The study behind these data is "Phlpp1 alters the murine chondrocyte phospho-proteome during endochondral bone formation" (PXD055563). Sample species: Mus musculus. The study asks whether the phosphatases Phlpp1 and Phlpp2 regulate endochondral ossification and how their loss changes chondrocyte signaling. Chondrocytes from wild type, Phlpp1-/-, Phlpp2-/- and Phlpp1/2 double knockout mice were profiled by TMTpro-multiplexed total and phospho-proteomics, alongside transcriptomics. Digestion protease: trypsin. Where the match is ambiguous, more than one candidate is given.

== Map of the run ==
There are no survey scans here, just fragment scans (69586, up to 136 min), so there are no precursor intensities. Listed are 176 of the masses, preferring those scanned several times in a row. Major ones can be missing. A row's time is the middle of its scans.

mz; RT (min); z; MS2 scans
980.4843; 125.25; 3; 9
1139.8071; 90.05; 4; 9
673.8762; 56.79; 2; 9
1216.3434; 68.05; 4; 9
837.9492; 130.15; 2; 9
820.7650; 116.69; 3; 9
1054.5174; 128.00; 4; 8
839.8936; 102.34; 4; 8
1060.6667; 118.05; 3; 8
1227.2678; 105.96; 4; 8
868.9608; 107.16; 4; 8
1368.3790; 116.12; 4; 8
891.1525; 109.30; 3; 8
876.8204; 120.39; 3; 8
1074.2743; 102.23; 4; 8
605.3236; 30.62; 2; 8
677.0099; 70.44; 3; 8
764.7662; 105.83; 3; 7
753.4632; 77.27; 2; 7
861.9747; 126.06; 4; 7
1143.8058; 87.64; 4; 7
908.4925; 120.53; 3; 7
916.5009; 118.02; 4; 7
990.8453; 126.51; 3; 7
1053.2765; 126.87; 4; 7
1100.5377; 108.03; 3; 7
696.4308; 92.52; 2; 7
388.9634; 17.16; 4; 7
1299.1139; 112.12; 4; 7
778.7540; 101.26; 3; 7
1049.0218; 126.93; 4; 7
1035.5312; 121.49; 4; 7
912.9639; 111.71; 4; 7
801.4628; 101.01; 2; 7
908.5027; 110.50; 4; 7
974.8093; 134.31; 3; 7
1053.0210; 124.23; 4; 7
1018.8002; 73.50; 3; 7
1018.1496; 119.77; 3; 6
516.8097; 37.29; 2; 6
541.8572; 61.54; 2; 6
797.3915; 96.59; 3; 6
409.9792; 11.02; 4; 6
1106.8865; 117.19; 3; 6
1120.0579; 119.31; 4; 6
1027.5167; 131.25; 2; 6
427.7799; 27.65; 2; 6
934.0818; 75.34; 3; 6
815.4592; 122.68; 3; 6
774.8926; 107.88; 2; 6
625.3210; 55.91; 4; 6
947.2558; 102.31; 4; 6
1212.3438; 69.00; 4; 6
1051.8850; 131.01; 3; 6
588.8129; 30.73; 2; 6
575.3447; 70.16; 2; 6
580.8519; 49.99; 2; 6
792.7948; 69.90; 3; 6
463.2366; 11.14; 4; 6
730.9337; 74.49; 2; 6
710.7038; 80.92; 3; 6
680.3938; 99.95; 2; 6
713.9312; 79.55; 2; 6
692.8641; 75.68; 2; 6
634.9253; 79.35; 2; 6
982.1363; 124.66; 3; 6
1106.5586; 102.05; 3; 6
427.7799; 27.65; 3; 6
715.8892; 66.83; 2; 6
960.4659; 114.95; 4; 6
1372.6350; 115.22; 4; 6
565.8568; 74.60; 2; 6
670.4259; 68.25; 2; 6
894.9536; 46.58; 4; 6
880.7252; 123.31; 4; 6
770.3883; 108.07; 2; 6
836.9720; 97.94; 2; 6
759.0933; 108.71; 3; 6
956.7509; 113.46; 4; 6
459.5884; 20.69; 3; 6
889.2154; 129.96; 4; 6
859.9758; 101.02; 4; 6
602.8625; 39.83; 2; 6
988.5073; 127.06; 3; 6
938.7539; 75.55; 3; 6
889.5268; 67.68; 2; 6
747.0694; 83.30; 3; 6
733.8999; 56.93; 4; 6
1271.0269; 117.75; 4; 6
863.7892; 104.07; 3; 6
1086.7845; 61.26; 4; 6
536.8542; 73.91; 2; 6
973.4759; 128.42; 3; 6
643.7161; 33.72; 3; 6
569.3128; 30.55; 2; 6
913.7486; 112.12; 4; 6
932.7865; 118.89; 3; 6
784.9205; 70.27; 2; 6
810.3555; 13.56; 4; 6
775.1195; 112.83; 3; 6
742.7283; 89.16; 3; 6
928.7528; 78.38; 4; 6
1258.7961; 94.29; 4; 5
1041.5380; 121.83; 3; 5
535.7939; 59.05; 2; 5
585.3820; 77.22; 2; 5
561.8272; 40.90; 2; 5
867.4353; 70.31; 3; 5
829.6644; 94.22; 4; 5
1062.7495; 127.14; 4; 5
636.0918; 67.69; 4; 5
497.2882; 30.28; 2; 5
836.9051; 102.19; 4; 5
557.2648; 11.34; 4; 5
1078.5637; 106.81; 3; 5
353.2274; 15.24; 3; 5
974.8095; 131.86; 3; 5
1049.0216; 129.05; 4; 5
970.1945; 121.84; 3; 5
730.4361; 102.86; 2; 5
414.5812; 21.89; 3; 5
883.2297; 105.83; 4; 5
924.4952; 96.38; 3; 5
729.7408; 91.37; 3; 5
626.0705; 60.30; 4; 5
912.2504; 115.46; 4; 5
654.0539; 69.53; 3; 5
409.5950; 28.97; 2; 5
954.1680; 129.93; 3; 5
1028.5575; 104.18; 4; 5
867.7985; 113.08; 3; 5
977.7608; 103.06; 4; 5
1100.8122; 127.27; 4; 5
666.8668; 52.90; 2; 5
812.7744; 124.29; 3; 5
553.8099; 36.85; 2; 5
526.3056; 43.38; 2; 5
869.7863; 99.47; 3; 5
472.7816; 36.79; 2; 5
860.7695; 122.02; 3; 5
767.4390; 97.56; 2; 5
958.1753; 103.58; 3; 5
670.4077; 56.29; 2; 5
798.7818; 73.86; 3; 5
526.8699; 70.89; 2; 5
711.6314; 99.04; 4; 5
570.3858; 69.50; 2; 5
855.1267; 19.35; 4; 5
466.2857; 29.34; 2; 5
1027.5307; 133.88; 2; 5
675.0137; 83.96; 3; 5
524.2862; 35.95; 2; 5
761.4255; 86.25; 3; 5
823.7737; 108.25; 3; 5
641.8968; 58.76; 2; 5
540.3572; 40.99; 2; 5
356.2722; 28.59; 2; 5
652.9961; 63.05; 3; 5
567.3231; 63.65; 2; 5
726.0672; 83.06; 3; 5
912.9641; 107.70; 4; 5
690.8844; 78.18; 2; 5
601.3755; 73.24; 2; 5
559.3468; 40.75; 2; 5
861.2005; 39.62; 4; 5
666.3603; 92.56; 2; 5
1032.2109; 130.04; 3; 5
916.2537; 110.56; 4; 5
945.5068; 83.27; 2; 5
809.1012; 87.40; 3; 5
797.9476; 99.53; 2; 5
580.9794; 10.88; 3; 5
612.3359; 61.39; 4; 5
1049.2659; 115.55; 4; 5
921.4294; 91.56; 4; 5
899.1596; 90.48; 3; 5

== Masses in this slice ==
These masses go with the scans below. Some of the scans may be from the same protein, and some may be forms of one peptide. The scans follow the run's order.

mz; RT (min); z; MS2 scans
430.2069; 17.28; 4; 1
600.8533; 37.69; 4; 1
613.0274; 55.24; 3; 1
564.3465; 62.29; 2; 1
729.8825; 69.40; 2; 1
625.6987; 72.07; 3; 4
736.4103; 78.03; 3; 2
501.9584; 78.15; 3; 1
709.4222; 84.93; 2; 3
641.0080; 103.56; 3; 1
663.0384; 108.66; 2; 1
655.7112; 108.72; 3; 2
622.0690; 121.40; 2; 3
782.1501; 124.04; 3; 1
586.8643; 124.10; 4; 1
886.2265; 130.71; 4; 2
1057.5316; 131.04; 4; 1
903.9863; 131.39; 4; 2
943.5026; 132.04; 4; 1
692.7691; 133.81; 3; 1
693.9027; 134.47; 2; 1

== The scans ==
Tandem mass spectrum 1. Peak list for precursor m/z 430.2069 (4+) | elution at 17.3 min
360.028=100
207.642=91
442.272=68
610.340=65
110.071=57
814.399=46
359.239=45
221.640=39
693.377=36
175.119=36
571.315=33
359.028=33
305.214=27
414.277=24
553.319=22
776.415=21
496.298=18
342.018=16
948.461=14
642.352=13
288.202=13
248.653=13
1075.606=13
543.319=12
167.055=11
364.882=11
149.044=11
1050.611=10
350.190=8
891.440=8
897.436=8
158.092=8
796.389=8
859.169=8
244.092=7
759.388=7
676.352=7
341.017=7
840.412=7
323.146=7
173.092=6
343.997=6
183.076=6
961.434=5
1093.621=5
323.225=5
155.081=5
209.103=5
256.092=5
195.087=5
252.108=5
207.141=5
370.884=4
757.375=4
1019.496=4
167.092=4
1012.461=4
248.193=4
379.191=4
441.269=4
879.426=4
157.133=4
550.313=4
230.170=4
Peak identities:
175.119,y1+ +R
288.202,y2+ +I
359.239,y3+ +A
496.298,y4+ +H
248.653,y4++
553.319,y5+ +G
610.340,y6+ +G
757.375,y7+ +M[Oxidation]
379.191,y7++
442.272,b1+ +[TMTpro]-H
221.640,b1++
571.315,b2+ +E
642.352,b3+ +A
350.190,b4++ +G
814.399,b5+ +D
961.434,b6+ +M[Oxidation]
158.092,y1-NH3+
693.377,y7-CH4SO+
840.412,y8-CH4SO+
1012.461,y10-CH4SO+
796.389,b5-H2O+
897.436,b6-CH4SO+
414.277,a1+
543.319,a2+
167.092,int. GH-CO
195.087,int. GH
209.103,int. HA
244.092,int. AGD
252.108,int. GGH
323.146,int. GGHA
110.071,imm H
305.214,intact tag
First choice: [TMTpro]-HEAGDM[Oxidation]M[Oxidation]GGHAIR
Probability: 99%
Source protein: Cathepsin B (Ctsb, P10605)

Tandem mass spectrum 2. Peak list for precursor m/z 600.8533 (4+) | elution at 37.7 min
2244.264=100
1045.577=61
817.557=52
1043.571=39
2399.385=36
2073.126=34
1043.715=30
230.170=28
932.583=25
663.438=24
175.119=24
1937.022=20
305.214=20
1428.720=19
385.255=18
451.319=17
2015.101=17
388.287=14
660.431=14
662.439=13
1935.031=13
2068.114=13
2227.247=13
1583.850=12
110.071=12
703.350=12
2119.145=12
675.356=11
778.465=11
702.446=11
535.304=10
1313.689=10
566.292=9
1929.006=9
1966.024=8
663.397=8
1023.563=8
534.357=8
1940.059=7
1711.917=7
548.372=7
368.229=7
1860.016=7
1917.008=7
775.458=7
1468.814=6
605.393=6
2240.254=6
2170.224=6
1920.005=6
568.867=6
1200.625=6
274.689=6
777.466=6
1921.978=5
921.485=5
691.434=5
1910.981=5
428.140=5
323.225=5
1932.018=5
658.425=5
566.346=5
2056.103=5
Peak identities:
175.119,y1+ +R
385.255,y3+ +PI
817.557,y4+ +K[TMTpro]
932.583,y5+ +D
534.357,b2+ +TK[TMTpro]
663.397,b3+ +E
921.485,b5+ +EE
1468.814,b7+ +K[TMTpro]D
1583.850,b8+ +D
368.229,y3-NH3+
305.214,intact tag
First choice: TK[TMTpro]EEEK[TMTpro]DDK[TMTpro]PIR
Probability: 99%
Source protein: 26S proteasome regulatory subunit 7 (Psmc2, P46471)

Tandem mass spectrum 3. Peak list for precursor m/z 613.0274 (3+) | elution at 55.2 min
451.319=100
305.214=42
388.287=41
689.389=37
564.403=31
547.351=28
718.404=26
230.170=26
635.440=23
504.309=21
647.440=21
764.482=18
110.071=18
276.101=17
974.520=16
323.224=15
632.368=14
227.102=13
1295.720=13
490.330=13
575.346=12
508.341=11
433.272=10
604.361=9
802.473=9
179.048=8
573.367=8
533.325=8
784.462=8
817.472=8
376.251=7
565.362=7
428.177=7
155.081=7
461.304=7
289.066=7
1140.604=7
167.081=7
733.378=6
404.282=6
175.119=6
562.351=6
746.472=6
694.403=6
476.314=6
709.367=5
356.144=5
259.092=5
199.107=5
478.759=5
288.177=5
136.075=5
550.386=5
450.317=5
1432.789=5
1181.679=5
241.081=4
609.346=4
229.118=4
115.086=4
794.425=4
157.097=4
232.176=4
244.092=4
Peak identities:
451.319,y1+ +K[TMTpro]
564.403,y2+ +I
635.440,y3+ +A
764.482,y4+ +E
490.330,b2+ +K[TMTpro]G
547.351,b3+ +G
802.473,b6+ +PSA
974.520,b8+ +GD
746.472,y4-H2O+
784.462,b6-H2O+
478.759,b8-H2O++
244.092,int. AGD
428.177,int. PSAGD
305.214,intact tag
First choice: K[TMTpro]GGPSAGDVEAIK[TMTpro]
Probability: 95%
Source protein: U2 small nuclear ribonucleoprotein A' (Snrpa1, P57784)

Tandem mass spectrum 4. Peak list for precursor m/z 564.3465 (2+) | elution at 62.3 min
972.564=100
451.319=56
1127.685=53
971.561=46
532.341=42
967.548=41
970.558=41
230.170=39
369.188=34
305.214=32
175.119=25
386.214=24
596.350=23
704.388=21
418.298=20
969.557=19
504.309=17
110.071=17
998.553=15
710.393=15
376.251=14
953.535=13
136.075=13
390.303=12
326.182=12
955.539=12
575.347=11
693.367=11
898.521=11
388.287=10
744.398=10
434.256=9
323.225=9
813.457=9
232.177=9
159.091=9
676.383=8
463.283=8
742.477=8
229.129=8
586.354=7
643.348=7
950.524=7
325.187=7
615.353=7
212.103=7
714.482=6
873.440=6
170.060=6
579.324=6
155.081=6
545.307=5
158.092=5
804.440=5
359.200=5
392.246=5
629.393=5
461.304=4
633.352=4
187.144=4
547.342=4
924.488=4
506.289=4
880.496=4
Peak identities:
175.119,y1+ +R
386.214,y4+ +PGG
596.350,y6+ +PL
710.393,y7+ +N
418.298,b1+ +[TMTpro]-I
532.341,b2+ +N
629.393,b3+ +P
742.477,b4+ +L
158.092,y1-NH3+
369.188,y4-NH3+
579.324,y6-NH3+
693.367,y7-NH3+
390.303,a1+
714.482,a4+
1127.685,p+
212.103,int. PGG
325.187,int. NPL
305.214,intact tag
First choice: [TMTpro]-INPLPGGR
Probability: 99%
Source protein: Cell cycle and apoptosis regulator protein 2 (Ccar2, Q8VDP4)
Likely co-fragmented peptide: [TMTpro]-AQAELEAQELQR (3+, m/z 563.97): b2+ 504.309, y4+ 545.307, b3+ 575.347, b4+ 704.388, y6+ 744.398, y7+ 873.440

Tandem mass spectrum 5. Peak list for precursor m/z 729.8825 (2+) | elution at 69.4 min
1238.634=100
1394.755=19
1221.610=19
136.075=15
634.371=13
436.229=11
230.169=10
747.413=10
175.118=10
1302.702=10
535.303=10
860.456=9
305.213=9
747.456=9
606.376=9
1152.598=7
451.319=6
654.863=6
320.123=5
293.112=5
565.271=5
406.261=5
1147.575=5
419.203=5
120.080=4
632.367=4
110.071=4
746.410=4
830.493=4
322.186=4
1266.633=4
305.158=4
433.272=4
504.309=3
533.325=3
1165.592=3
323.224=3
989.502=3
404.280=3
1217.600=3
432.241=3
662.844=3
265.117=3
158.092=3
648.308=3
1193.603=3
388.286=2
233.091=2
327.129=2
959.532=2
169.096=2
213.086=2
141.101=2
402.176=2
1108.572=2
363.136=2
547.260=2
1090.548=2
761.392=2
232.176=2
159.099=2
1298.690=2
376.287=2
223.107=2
Peak identities:
175.118,y1+ +R
322.186,y2+ +F
436.229,y3+ +N
565.271,y4+ +E
406.261,b1+ +[TMTpro]-T
535.303,b2+ +E
634.371,b3+ +V
747.456,b4+ +L
158.092,y1-NH3+
305.158,y2-NH3+
419.203,y3-NH3+
547.260,y4-H2O+
648.308,y5-CH4SO+
761.392,y6-CH4SO+
860.456,y7-CH4SO+
989.502,y8-CH4SO+
830.493,b5-CH4SO+
959.532,b6-CH4SO+
1266.633,b8-H2O+
606.376,a3+
120.080,imm F
305.213,intact tag
First choice: [TMTpro]-TEVLM[Oxidation]ENFR
Probability: 99%
Source protein: RuvB-like 1 (Ruvbl1, P60122)

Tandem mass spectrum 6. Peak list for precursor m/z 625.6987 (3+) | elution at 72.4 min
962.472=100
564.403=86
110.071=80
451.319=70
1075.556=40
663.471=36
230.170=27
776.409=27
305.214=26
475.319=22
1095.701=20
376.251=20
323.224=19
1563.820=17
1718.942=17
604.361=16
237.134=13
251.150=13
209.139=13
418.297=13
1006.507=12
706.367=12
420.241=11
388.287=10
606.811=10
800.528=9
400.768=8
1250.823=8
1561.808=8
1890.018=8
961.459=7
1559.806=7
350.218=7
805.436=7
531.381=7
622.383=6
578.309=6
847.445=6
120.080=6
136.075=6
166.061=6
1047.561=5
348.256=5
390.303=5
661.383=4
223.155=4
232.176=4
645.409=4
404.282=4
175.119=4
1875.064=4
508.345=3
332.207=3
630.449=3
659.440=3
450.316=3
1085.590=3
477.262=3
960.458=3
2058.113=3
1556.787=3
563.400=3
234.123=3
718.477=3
Peak identities: none made
First choice: unknown

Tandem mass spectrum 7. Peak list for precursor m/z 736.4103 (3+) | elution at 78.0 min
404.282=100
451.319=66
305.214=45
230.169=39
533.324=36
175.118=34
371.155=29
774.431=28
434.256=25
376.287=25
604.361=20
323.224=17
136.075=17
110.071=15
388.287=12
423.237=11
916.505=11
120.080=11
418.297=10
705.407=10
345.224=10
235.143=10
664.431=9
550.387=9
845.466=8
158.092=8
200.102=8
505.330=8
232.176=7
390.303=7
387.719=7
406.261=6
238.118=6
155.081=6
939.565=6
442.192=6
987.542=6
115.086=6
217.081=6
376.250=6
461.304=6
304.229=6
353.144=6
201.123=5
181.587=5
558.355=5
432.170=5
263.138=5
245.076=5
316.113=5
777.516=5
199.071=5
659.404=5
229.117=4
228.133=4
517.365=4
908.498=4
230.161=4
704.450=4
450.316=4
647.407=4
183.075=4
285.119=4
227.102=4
Peak identities:
451.319,y1+ +K[TMTpro]
550.387,y2+ +V
664.431,y3+ +N
777.516,y4+ +L
404.282,b1+ +[TMTpro]-V
558.355,b3+ +PG
659.404,b4+ +T
774.431,b5+ +D
845.466,b6+ +A
916.505,b7+ +A
987.542,b8+ +A
647.407,y3-NH3+
376.287,a1+
316.113,int. AED
371.155,int. PGTD
442.192,int. PGTDA
305.214,intact tag
First choice: [TMTpro]-VPGTDAAAQAEDLNVK[TMTpro]
Probability: 99%
Source protein: Mitotic deacetylase associated SANT domain protein (Mideas, E9Q2I4)

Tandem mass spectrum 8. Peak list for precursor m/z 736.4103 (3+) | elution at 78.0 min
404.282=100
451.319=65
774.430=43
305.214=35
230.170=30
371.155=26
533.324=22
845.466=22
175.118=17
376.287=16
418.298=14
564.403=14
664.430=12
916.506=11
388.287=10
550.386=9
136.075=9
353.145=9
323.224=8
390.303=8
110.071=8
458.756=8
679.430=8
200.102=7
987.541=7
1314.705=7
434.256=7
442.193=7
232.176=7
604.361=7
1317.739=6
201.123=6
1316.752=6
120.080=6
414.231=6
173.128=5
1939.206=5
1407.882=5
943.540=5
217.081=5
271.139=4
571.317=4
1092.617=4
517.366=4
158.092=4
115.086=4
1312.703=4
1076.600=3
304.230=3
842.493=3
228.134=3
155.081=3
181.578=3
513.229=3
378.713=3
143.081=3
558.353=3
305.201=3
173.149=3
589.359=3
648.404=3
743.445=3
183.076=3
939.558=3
The same precursor as scan 7 and at about the same time. Recurring here: scan 7's b3+, b5+, b6+, b7+, b8+, y1+, y2+ and y3+.
Peak identities:
451.319,y1+ +K[TMTpro]
550.386,y2+ +V
664.430,y3+ +N
1092.617,y7+
404.282,b1+ +[TMTpro]-V
558.353,b3+ +PG
774.430,b5+ +TD
845.466,b6+ +A
916.506,b7+ +A
987.541,b8+ +A
376.287,a1+
115.086,int. AA-CO
143.081,int. AA
155.081,int. PG
200.102,int. AQ
217.081,int. TD
228.134,int. LN
271.139,int. AAQ
371.155,int. PGTD
442.193,int. PGTDA
513.229,int. PGTDAA
305.214,intact tag
First choice: [TMTpro]-VPGTDAAAQAEDLNVK[TMTpro]
Probability: 99%
Source protein: Mitotic deacetylase associated SANT domain protein (Mideas, E9Q2I4)

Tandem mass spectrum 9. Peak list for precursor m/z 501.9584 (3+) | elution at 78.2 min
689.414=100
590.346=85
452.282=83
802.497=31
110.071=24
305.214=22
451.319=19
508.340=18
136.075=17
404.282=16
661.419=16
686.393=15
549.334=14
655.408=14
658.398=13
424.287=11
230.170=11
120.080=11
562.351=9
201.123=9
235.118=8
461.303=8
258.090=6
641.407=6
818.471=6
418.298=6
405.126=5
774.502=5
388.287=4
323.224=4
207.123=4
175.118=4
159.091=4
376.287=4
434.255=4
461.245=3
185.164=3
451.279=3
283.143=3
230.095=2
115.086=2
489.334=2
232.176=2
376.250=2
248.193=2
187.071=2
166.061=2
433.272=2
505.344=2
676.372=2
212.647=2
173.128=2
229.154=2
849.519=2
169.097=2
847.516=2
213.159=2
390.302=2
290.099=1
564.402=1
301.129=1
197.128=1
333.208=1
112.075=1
Peak identities:
451.319,y1+ +K[TMTpro]
508.340,y2+ +G
655.408,y3+ +F
818.471,y4+ +Y
452.282,b1+ +[TMTpro]-F
549.334,b2+ +P
686.393,b3+ +H
424.287,a1+
658.398,a3+
110.071,imm H
120.080,imm F
136.075,imm Y
305.214,intact tag
First choice: [TMTpro]-FPHYFGK[TMTpro]
Probability: 99%
Source protein: CWF19-like protein 2 (Cwf19l2, Q8BG79)

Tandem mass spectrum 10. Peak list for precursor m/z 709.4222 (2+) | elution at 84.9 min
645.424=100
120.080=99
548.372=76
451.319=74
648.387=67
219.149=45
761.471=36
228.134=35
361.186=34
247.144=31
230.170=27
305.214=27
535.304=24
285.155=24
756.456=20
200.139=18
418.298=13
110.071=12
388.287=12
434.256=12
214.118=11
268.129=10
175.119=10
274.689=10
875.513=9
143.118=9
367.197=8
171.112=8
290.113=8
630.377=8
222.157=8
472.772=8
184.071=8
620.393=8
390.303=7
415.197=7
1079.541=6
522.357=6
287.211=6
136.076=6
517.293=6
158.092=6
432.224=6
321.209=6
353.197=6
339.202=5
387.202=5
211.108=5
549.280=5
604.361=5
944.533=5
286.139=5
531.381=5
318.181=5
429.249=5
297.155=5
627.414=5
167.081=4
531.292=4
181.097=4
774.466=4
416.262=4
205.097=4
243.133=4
Peak identities:
451.319,y1+ +K[TMTpro]
548.372,y2+ +P
645.424,y3+ +P
774.466,y4+ +E
247.144,b2+ +FV
361.186,b3+ +N
531.292,b5+ +LG
627.414,y3-H2O+
756.456,y4-H2O+
219.149,a2+
143.118,int. LG-CO
171.112,int. LG
200.139,int. NL-CO
214.118,int. VN
228.134,int. NL
243.133,int. IE
285.155,int. NLG
120.080,imm F
305.214,intact tag
First choice: FVNLGIEPPK[TMTpro]
Probability: 99%
Source protein: 26S proteasome regulatory subunit 7 (Psmc2, P46471)

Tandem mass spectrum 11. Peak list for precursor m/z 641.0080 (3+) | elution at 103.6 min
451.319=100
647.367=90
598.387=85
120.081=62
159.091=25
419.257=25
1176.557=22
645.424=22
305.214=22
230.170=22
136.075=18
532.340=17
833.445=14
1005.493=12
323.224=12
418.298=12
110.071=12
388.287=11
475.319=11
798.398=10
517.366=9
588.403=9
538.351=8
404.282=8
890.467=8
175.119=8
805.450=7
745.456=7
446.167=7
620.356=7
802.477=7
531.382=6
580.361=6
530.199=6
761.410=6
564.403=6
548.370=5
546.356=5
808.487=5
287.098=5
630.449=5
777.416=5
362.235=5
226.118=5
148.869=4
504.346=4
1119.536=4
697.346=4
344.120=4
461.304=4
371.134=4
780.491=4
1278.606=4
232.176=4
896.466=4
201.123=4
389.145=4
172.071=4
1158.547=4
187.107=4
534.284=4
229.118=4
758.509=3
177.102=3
Peak identities:
451.319,y1+ +K[TMTpro]
598.387,y2+ +F
745.456,y3+ +F
802.477,y4+ +G
419.257,b1+ +[TMTpro]-N
532.340,b2+ +L
647.367,b3+ +D
833.445,b4+ +W
890.467,b5+ +G
1005.493,b6+ +D
1119.536,b7+ +N
1176.557,b8+ +G
1158.547,b8-H2O+
504.346,a2+
805.450,a4+
172.071,int. NG
201.123,int. LD-CO
229.118,int. LD
287.098,int. GDN
344.120,int. GDNG
120.081,imm F
159.091,imm W
305.214,intact tag
First choice: [TMTpro]-NLDWGDNGFFK[TMTpro]
Probability: 99%
Source protein: Cathepsin B (Ctsb, P10605)

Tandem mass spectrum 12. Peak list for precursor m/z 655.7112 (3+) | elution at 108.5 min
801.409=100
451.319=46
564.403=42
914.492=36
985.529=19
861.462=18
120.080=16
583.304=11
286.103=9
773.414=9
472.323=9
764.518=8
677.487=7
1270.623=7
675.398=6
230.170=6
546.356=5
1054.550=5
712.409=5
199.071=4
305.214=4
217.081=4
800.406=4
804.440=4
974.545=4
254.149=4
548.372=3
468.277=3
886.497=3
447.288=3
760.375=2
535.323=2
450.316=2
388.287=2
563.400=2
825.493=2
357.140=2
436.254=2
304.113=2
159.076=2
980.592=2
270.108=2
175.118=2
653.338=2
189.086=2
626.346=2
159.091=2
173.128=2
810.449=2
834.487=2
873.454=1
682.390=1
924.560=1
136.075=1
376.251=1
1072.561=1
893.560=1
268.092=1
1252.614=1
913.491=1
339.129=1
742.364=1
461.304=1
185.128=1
Peak identities:
451.319,y1+ +K[TMTpro]
564.403,y2+ +I
677.487,y3+ +L
764.518,y4+ +S
893.560,y5+ +E
447.288,y5++
980.592,y6+ +S
468.277,b1+ +[TMTpro]-Y
583.304,b2+ +D
801.409,b4+ +AF
914.492,b5+ +L
985.529,b6+ +A
1072.561,b7+ +S
1054.550,b7-H2O+
1270.623,b9-H2O+
626.346,a3+
773.414,a4+
886.497,a5+
159.076,int. AS
185.128,int. LA
189.086,int. SE-CO
199.071,int. SE-H2O
217.081,int. SE
286.103,int. SES-H2O
304.113,int. SES
120.080,imm F
136.075,imm Y
305.214,intact tag
First choice: [TMTpro]-YDAFLASESLIK[TMTpro]
Probability: 99%
Source protein: Large ribosomal subunit protein uL1 (Rpl10a, P53026)

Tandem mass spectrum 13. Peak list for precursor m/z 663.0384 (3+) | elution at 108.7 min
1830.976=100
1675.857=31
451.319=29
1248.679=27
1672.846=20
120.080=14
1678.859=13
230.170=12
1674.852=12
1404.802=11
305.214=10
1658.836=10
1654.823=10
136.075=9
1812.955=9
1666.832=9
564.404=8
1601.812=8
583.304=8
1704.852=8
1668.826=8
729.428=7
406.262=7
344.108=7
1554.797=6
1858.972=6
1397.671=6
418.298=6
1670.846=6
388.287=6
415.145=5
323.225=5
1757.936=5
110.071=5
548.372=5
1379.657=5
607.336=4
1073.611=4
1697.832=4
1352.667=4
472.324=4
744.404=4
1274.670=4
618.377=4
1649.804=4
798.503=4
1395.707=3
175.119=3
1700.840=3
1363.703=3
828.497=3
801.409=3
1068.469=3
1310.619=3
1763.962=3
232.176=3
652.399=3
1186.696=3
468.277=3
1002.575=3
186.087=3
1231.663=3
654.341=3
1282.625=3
Against scan 12, this peptide measures about 21.98 Da heavier. The peaks in common include that scan's b1+, b2+, b4+, y1+ and y2+. Moved by the same mass: that scan's y6+ to 1002.575.
Peak identities:
451.319,y1+ +K[TMTpro]
564.404,y2+ +I
1002.575,y6+
1073.611,y7+ +A
1186.696,y8+ +L
1404.802,y10+ +AF
468.277,b1+ +[TMTpro]-Y
583.304,b2+ +D
654.341,b3+ +A
801.409,b4+ +F
1310.619,b9+
1282.625,a9+
120.080,imm F
136.075,imm Y
305.214,intact tag
First choice: [TMTpro]-YDAFLASESLIK[TMTpro] with a sodium ion in place of a proton (+21.982 Da); the site is not settled
Probability: 90%
Source protein: Large ribosomal subunit protein uL1 (Rpl10a, P53026)

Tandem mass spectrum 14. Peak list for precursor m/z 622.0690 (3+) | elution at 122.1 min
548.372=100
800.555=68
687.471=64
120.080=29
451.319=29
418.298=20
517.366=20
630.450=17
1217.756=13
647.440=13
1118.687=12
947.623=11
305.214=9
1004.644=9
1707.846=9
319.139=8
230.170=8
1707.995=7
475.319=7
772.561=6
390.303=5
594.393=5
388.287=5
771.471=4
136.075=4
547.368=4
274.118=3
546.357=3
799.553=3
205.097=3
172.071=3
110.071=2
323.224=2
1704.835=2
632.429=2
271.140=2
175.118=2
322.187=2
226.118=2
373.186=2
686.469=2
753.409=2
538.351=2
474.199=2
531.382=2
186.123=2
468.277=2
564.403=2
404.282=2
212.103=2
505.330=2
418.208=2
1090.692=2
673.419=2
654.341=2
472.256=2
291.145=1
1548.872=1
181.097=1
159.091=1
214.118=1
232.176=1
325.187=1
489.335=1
Peak identities:
451.319,y1+ +K[TMTpro]
548.372,y2+ +P
647.440,y3+ +V
418.298,b1+ +[TMTpro]-I
517.366,b2+ +V
630.450,b3+ +I
687.471,b4+ +G
800.555,b5+ +L
947.623,b6+ +F
1004.644,b7+ +G
1118.687,b8+ +N
1217.756,b9+ +V
390.303,a1+
772.561,a5+
1090.692,a8+
172.071,int. GN
186.123,int. NV-CO
205.097,int. FG
214.118,int. NV
271.140,int. GNV
319.139,int. FGN
418.208,int. FGNV
120.080,imm F
305.214,intact tag
First choice: [TMTpro]-IVIGLFGNVVPK[TMTpro]
Probability: 99%
Source protein: Peptidyl-prolyl cis-trans isomerase C (Ppic, P30412)

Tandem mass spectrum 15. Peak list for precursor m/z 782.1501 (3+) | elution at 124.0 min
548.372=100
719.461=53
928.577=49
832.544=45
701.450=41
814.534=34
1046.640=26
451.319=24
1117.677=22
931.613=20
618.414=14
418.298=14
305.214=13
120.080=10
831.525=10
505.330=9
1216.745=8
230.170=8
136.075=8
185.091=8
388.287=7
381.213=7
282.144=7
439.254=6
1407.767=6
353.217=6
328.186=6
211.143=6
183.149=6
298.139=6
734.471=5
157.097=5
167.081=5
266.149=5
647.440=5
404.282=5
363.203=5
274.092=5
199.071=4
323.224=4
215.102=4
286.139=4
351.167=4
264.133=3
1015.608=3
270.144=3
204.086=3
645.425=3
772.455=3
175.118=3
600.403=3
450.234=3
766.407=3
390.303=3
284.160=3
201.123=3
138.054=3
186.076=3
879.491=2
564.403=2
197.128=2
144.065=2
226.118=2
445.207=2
Peak identities:
451.319,y1+ +K[TMTpro]
548.372,y2+ +P
647.440,y3+ +V
734.471,y4+ +S
831.525,y5+ +P
928.577,y6+ +P
1015.608,y7+ +S
418.298,b1+ +[TMTpro]-I
505.330,b2+ +S
618.414,b3+ +L
719.461,b4+ +T
832.544,b5+ +I
931.613,b6+ +V
1046.640,b7+ +D
1117.677,b8+ +A
1216.745,b9+ +V
600.403,b3-H2O+
701.450,b4-H2O+
814.534,b5-H2O+
390.303,a1+
157.097,int. SP-CO
167.081,int. SP-H2O
185.091,int. SP
197.128,int. VP
201.123,int. SL
215.102,int. VD
264.133,int. SPP-H2O
266.149,int. PSV-H2O
282.144,int. SPP
284.160,int. PSV
286.139,int. VDA
328.186,int. IVD
381.213,int. PPSV
305.214,intact tag
First choice: [TMTpro]-ISLTIVDAVISPPSVPK[TMTpro]
Probability: 99%
Source protein: DNA-directed RNA polymerase I subunit RPA2 (Polr1b, P70700)

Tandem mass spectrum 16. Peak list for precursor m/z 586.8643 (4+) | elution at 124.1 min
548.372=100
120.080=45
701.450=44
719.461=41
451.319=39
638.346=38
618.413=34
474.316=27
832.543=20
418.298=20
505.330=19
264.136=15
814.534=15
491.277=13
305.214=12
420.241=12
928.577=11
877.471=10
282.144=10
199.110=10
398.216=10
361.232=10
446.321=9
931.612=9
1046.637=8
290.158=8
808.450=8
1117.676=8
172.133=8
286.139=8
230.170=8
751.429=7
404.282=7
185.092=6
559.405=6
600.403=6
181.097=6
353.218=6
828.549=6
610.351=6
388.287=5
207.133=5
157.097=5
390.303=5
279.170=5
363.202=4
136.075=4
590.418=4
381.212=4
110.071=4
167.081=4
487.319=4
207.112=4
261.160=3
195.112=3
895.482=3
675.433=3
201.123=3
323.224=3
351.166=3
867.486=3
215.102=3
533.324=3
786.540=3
Same neutral mass as scan 15, at another charge and at about the same time. Recurring here: that scan's b4+, b5+, b6+, b7+, b8+, y1+, y2+ and y6+.
Peak identities:
451.319,y1+ +K[TMTpro]
548.372,y2+ +P
928.577,y6+
418.298,b1+ +[TMTpro]-I
505.330,b2+ +S
618.413,b3+ +L
719.461,b4+ +T
832.543,b5+ +I
931.612,b6+ +V
1046.637,b7+ +D
1117.676,b8+ +A
487.319,b2-H2O+
600.403,b3-H2O+
701.450,b4-H2O+
814.534,b5-H2O+
390.303,a1+
590.418,a3+
157.097,int. SP-CO
167.081,int. SP-H2O
185.092,int. SP
195.112,int. PP
201.123,int. SL
215.102,int. VD
264.136,int. SPP-H2O
282.144,int. SPP
286.139,int. VDA
381.212,int. PPSV
305.214,intact tag
First choice: [TMTpro]-ISLTIVDAVISPPSVPK[TMTpro]
Probability: 99%
Source protein: DNA-directed RNA polymerase I subunit RPA2 (Polr1b, P70700)

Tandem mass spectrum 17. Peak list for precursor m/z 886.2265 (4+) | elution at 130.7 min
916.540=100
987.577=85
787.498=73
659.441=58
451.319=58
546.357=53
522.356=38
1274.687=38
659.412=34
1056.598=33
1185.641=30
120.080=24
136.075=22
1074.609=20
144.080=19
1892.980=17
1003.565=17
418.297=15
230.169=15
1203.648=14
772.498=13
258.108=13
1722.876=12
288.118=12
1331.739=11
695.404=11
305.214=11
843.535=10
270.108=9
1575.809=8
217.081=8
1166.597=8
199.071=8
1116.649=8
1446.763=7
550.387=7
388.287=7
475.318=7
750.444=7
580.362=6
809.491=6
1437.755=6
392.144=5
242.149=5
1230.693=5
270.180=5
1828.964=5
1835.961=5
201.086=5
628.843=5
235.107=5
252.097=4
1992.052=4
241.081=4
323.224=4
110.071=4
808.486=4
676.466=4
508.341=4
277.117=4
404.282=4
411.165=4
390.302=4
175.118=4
Peak identities:
451.319,y1+ +K[TMTpro]
522.356,y2+ +A
659.412,y3+ +H
772.498,y4+ +I
843.535,y5+ +A
1003.565,y6+ +C[Carbamidomethyl]
1116.649,y7+ +L
1230.693,y8+ +N
1331.739,y9+ +T
1446.763,y10+ +D
1575.809,y11+ +E
1722.876,y12+ +F
1835.961,y13+ +L
1892.980,y14+ +G
1992.052,y15+ +V
418.297,b1+ +[TMTpro]-I
475.318,b2+ +G
546.357,b3+ +A
659.441,b4+ +L
787.498,b5+ +Q
916.540,b6+ +E
987.577,b7+ +A
1074.609,b8+ +S
1203.648,b9+ +E
1274.687,b10+ +A
1437.755,b11+ +Y
1056.598,b8-H2O+
1185.641,b9-H2O+
390.302,a1+
199.071,int. SE-H2O
201.086,int. EA
217.081,int. SE
235.107,int. AY
242.149,int. LQ
258.108,int. QE
270.108,int. EAS-H2O
270.180,int. LVG
277.117,int. FE
288.118,int. EAS
392.144,int. FED
110.071,imm H
120.080,imm F
136.075,imm Y
305.214,intact tag
First choice: [TMTpro]-IGALQEASEAYLVGLFEDTNLC[Carbamidomethyl]AIHAK[TMTpro]
Probability: 99%
Source protein: Histone H3.3 (H3-3a, P84244) (or a close relative)

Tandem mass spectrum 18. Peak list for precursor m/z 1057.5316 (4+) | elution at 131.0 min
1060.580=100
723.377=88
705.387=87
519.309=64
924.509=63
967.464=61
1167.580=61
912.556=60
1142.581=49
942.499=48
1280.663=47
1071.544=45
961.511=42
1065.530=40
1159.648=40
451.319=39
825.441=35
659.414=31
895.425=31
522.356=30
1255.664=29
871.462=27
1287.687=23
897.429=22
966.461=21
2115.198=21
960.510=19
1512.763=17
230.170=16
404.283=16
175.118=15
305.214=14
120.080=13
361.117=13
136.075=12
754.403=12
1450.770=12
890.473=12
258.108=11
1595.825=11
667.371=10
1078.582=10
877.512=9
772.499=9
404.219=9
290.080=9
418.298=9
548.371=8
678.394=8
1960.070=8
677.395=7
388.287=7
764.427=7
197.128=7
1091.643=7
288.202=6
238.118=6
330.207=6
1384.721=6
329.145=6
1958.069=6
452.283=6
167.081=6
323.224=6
Peak identities:
451.319,y1+ +K[TMTpro]
522.356,y2+ +A
659.414,y3+ +H
330.207,y3++
772.499,y4+ +I
452.283,b1+ +[TMTpro]-F
667.371,b3+ +QS
754.403,b4+ +S
825.441,b5+ +A
924.509,b6+ +V
1071.544,b7+ +M[Oxidation]
1142.581,b8+ +A
1255.664,b9+ +L
1512.763,b11+ +QE
1078.582,b8-CH4SO+
329.145,int. QEA
361.117,int. EAC[Carbamidomethyl]
120.080,imm F
136.075,imm Y
305.214,intact tag
First choice: [TMTpro]-FQSSAVM[Oxidation]ALQEAC[Carbamidomethyl]ESYLVGLFEDTNLC[Carbamidomethyl]AIHAK[TMTpro]
Probability: 90%
Source protein: a variant or close relative of Histone H3.3 (H3-3a, P84244)

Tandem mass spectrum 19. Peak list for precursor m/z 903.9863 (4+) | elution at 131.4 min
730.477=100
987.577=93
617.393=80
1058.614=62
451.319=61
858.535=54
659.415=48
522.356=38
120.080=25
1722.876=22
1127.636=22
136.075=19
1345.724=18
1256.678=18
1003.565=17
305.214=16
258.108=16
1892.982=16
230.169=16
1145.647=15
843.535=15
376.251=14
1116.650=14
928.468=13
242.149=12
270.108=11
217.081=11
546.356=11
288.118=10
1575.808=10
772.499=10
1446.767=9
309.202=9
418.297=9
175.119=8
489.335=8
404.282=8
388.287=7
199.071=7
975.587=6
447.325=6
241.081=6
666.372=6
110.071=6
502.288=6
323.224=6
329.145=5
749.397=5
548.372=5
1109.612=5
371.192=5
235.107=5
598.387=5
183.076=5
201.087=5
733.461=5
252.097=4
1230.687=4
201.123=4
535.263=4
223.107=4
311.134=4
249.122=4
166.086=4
Against scan 17, the neutral mass is about 71.04 Da heavier. Recurring here: scan 17's y5+, y6+, y7+, y8+, y10+, y11+, y12+ and y14+. Moved by the same mass: that scan's b1+ to 489.335 (b2+ here), b2+ to 546.356 (b3+ here), b3+ to 617.393 (b4+ here), b4+ to 730.477 (b5+ here), b5+ to 858.535 (b6+ here).
Peak identities:
451.319,y1+ +K[TMTpro]
522.356,y2+ +A
659.415,y3+ +H
772.499,y4+ +I
843.535,y5+ +A
1003.565,y6+ +C[Carbamidomethyl]
502.288,y6++
1116.650,y7+ +L
1230.687,y8+ +N
666.372,y9++ +T
1446.767,y10+ +D
1575.808,y11+ +E
1722.876,y12+ +F
1892.982,y14+ +GL
376.251,b1+ +[TMTpro]-A
489.335,b2+ +I
546.356,b3+ +G
617.393,b4+ +A
730.477,b5+ +L
858.535,b6+ +Q
987.577,b7+ +E
1058.614,b8+ +A
1145.647,b9+ +S
1345.724,b11+ +EA
1127.636,b9-H2O+
1256.678,b10-H2O+
183.076,int. EA-H2O
199.071,int. SE-H2O
201.087,int. EA
217.081,int. SE
235.107,int. AY
242.149,int. LQ
258.108,int. QE
270.108,int. EAS-H2O
288.118,int. EAS
311.134,int. QEA-H2O
329.145,int. QEA
371.192,int. LQE
110.071,imm H
120.080,imm F
136.075,imm Y
305.214,intact tag
First choice: [TMTpro]-AIGALQEASEAYLVGLFEDTNLC[Carbamidomethyl]AIHAK[TMTpro]
Probability: 99%
Source protein: Histone H3.3 (H3-3a, P84244) (or a close relative)

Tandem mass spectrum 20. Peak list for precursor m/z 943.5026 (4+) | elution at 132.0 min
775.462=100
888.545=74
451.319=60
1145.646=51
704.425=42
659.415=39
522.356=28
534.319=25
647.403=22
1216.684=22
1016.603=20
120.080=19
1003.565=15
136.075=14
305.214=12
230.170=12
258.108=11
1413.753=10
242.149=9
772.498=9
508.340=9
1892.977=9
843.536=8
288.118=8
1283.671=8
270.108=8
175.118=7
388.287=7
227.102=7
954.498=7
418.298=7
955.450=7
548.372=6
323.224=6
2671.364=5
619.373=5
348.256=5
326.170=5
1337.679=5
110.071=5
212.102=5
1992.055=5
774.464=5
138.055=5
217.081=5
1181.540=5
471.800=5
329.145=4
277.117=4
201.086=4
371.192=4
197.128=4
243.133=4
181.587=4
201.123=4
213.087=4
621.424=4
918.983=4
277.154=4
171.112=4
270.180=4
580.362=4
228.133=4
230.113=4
Compared with scan 19, this peptide measures about 158.07 Da heavier. Shared peaks include that scan's y1+, y2+, y3+, y4+, y5+, y6+ and y14+. Moved by the same mass: scan 19's b1+ to 534.319 (b3+ here), b2+ to 647.403 (b4+ here), b3+ to 704.425 (b5+ here), b4+ to 775.462 (b6+ here), b5+ to 888.545 (b7+ here).
Peak identities:
451.319,y1+ +K[TMTpro]
522.356,y2+ +A
659.415,y3+ +H
772.498,y4+ +I
843.536,y5+ +A
1003.565,y6+ +C[Carbamidomethyl]
1892.977,y14+
1992.055,y15+ +V
534.319,b3+ +[TMTpro]-SAA
647.403,b4+ +I
704.425,b5+ +G
775.462,b6+ +A
888.545,b7+ +L
1016.603,b8+ +Q
1145.646,b9+ +E
1216.684,b10+ +A
171.112,int. IG
201.086,int. EA
217.081,int. SE
228.133,int. NL
230.113,int. QE-CO
242.149,int. LQ
258.108,int. QE
270.108,int. EAS-H2O
270.180,int. LVG
277.117,int. FE
277.154,int. YL
288.118,int. EAS
329.145,int. QEA
371.192,int. LQE
110.071,imm H
120.080,imm F
136.075,imm Y
305.214,intact tag
First choice: [TMTpro]-SAAIGALQEASEAYLVGLFEDTNLC[Carbamidomethyl]AIHAK[TMTpro]
Probability: 99%
Source protein: Histone H3.3 (H3-3a, P84244) (or a close relative)

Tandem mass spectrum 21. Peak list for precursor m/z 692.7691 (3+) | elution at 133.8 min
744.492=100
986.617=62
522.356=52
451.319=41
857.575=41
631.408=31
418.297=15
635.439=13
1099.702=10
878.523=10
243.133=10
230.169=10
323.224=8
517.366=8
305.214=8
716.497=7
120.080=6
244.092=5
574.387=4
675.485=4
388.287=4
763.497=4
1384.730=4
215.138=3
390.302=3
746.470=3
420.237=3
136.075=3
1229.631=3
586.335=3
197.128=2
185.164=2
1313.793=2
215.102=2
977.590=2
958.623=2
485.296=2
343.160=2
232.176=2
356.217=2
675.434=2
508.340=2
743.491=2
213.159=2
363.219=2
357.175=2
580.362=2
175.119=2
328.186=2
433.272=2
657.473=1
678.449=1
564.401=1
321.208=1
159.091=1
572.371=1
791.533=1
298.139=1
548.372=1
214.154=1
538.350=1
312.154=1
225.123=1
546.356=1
Peak identities:
451.319,y1+ +K[TMTpro]
522.356,y2+ +A
635.439,y3+ +L
763.497,y4+ +Q
878.523,y5+ +D
977.590,y6+ +V
418.297,b1+ +[TMTpro]-I
517.366,b2+ +V
574.387,b3+ +G
631.408,b4+ +G
744.492,b5+ +L
857.575,b6+ +I
986.617,b7+ +E
1099.702,b8+ +L
1313.793,b10+ +VD
746.470,y4-NH3+
390.302,a1+
716.497,a5+
958.623,a7+
185.164,int. LV-CO
213.159,int. LV
215.102,int. VD
215.138,int. IE-CO
225.123,int. IE-H2O
243.133,int. IE
244.092,int. DQ
328.186,int. LVD
343.160,int. VDQ
356.217,int. LIE
357.175,int. DQL
305.214,intact tag
First choice: [TMTpro]-IVGGLIELVDQLAK[TMTpro]
Probability: 99%
Source protein: Intraflagellar transport protein 20 homolog (Ift20, Q61025)

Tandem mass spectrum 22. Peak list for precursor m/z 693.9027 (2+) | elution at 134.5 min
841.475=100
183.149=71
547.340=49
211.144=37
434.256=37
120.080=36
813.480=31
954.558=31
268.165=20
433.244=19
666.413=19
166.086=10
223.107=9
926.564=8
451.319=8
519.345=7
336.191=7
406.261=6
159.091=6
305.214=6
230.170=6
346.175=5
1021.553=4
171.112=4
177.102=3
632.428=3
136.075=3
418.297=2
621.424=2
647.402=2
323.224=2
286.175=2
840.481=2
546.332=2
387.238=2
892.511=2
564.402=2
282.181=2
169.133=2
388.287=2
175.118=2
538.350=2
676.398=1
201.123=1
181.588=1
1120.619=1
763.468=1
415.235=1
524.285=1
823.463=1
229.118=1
Peak identities:
166.086,y1+ +F
223.107,y2+ +G
336.191,y3+ +L
433.244,y4+ +P
546.332,y5+ +L
434.256,b1+ +[TMTpro]-E
547.340,b2+ +L
841.475,b4+ +FF
954.558,b5+ +L
415.235,y4-H2O+
676.398,b3-H2O+
823.463,b4-H2O+
406.261,a1+
519.345,a2+
666.413,a3+
813.480,a4+
926.564,a5+
171.112,int. LG
183.149,int. LP-CO
211.144,int. LP
268.165,int. PLG
120.080,imm F
305.214,intact tag
First choice: [TMTpro]-ELFFLPLGF
Probability: 99%
Source protein: DNA-directed RNA polymerase I subunit RPA2 (Polr1b, P70700)

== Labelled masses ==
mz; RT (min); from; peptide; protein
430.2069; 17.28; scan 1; [TMTpro]-HEAGDM[Oxidation]M[Oxidation]GGHAIR; Ctsb
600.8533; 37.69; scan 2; TK[TMTpro]EEEK[TMTpro]DDK[TMTpro]PIR; Psmc2
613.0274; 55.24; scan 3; K[TMTpro]GGPSAGDVEAIK[TMTpro]; Snrpa1
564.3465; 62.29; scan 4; [TMTpro]-INPLPGGR; Ccar2
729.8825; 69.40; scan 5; [TMTpro]-TEVLM[Oxidation]ENFR; Ruvbl1
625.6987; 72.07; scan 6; unlabelled; -
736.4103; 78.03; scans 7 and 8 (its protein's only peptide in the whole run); [TMTpro]-VPGTDAAAQAEDLNVK[TMTpro]; Mideas (rests on one peptide)
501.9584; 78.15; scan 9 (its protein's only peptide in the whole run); [TMTpro]-FPHYFGK[TMTpro]; Cwf19l2 (rests on one peptide)
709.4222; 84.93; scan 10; FVNLGIEPPK[TMTpro]; Psmc2
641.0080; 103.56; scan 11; [TMTpro]-NLDWGDNGFFK[TMTpro]; Ctsb
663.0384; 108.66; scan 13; [TMTpro]-YDAFLASESLIK[TMTpro] plus a sodium ion in place of a proton (+21.982 Da), site not determined; Rpl10a
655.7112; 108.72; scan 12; [TMTpro]-YDAFLASESLIK[TMTpro]; Rpl10a
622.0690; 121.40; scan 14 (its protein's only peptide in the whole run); [TMTpro]-IVIGLFGNVVPK[TMTpro]; Ppic (rests on one peptide)
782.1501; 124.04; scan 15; [TMTpro]-ISLTIVDAVISPPSVPK[TMTpro]; Polr1b
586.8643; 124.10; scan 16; [TMTpro]-ISLTIVDAVISPPSVPK[TMTpro]; Polr1b
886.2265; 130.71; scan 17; [TMTpro]-IGALQEASEAYLVGLFEDTNLC[Carbamidomethyl]AIHAK[TMTpro]; H3-3a (or a close relative)
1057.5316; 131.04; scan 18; [TMTpro]-FQSSAVM[Oxidation]ALQEAC[Carbamidomethyl]ESYLVGLFEDTNLC[Carbamidomethyl]AIHAK[TMTpro]; a variant or close relative of H3-3a
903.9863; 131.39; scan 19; [TMTpro]-AIGALQEASEAYLVGLFEDTNLC[Carbamidomethyl]AIHAK[TMTpro]; H3-3a (or a close relative)
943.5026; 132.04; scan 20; [TMTpro]-SAAIGALQEASEAYLVGLFEDTNLC[Carbamidomethyl]AIHAK[TMTpro]; H3-3a (or a close relative)
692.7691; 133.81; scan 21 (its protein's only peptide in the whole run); [TMTpro]-IVGGLIELVDQLAK[TMTpro]; Ift20 (rests on one peptide)
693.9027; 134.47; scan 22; [TMTpro]-ELFFLPLGF; Polr1b

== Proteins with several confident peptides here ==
- Scans 1 and 11: 2 peptides of Cathepsin B (Ctsb, P10605). These scans cover residues 269-281 and 301-311 of its 339 residues.
- Scans 2 and 10: 2 peptides of 26S proteasome regulatory subunit 7 (Psmc2, P46471). These scans cover residues 12-23 and 201-210 of its 433 residues.
- Scans 15, 16 and 22: 2 peptides of DNA-directed RNA polymerase I subunit RPA2 (Polr1b, P70700). These scans cover residues 73-89 and 243-251 of its 1135 residues.
- Scans 17, 18, 19 and 20: 4 peptides of Histone H3.3 (H3-3a, P84244) or of its close relatives.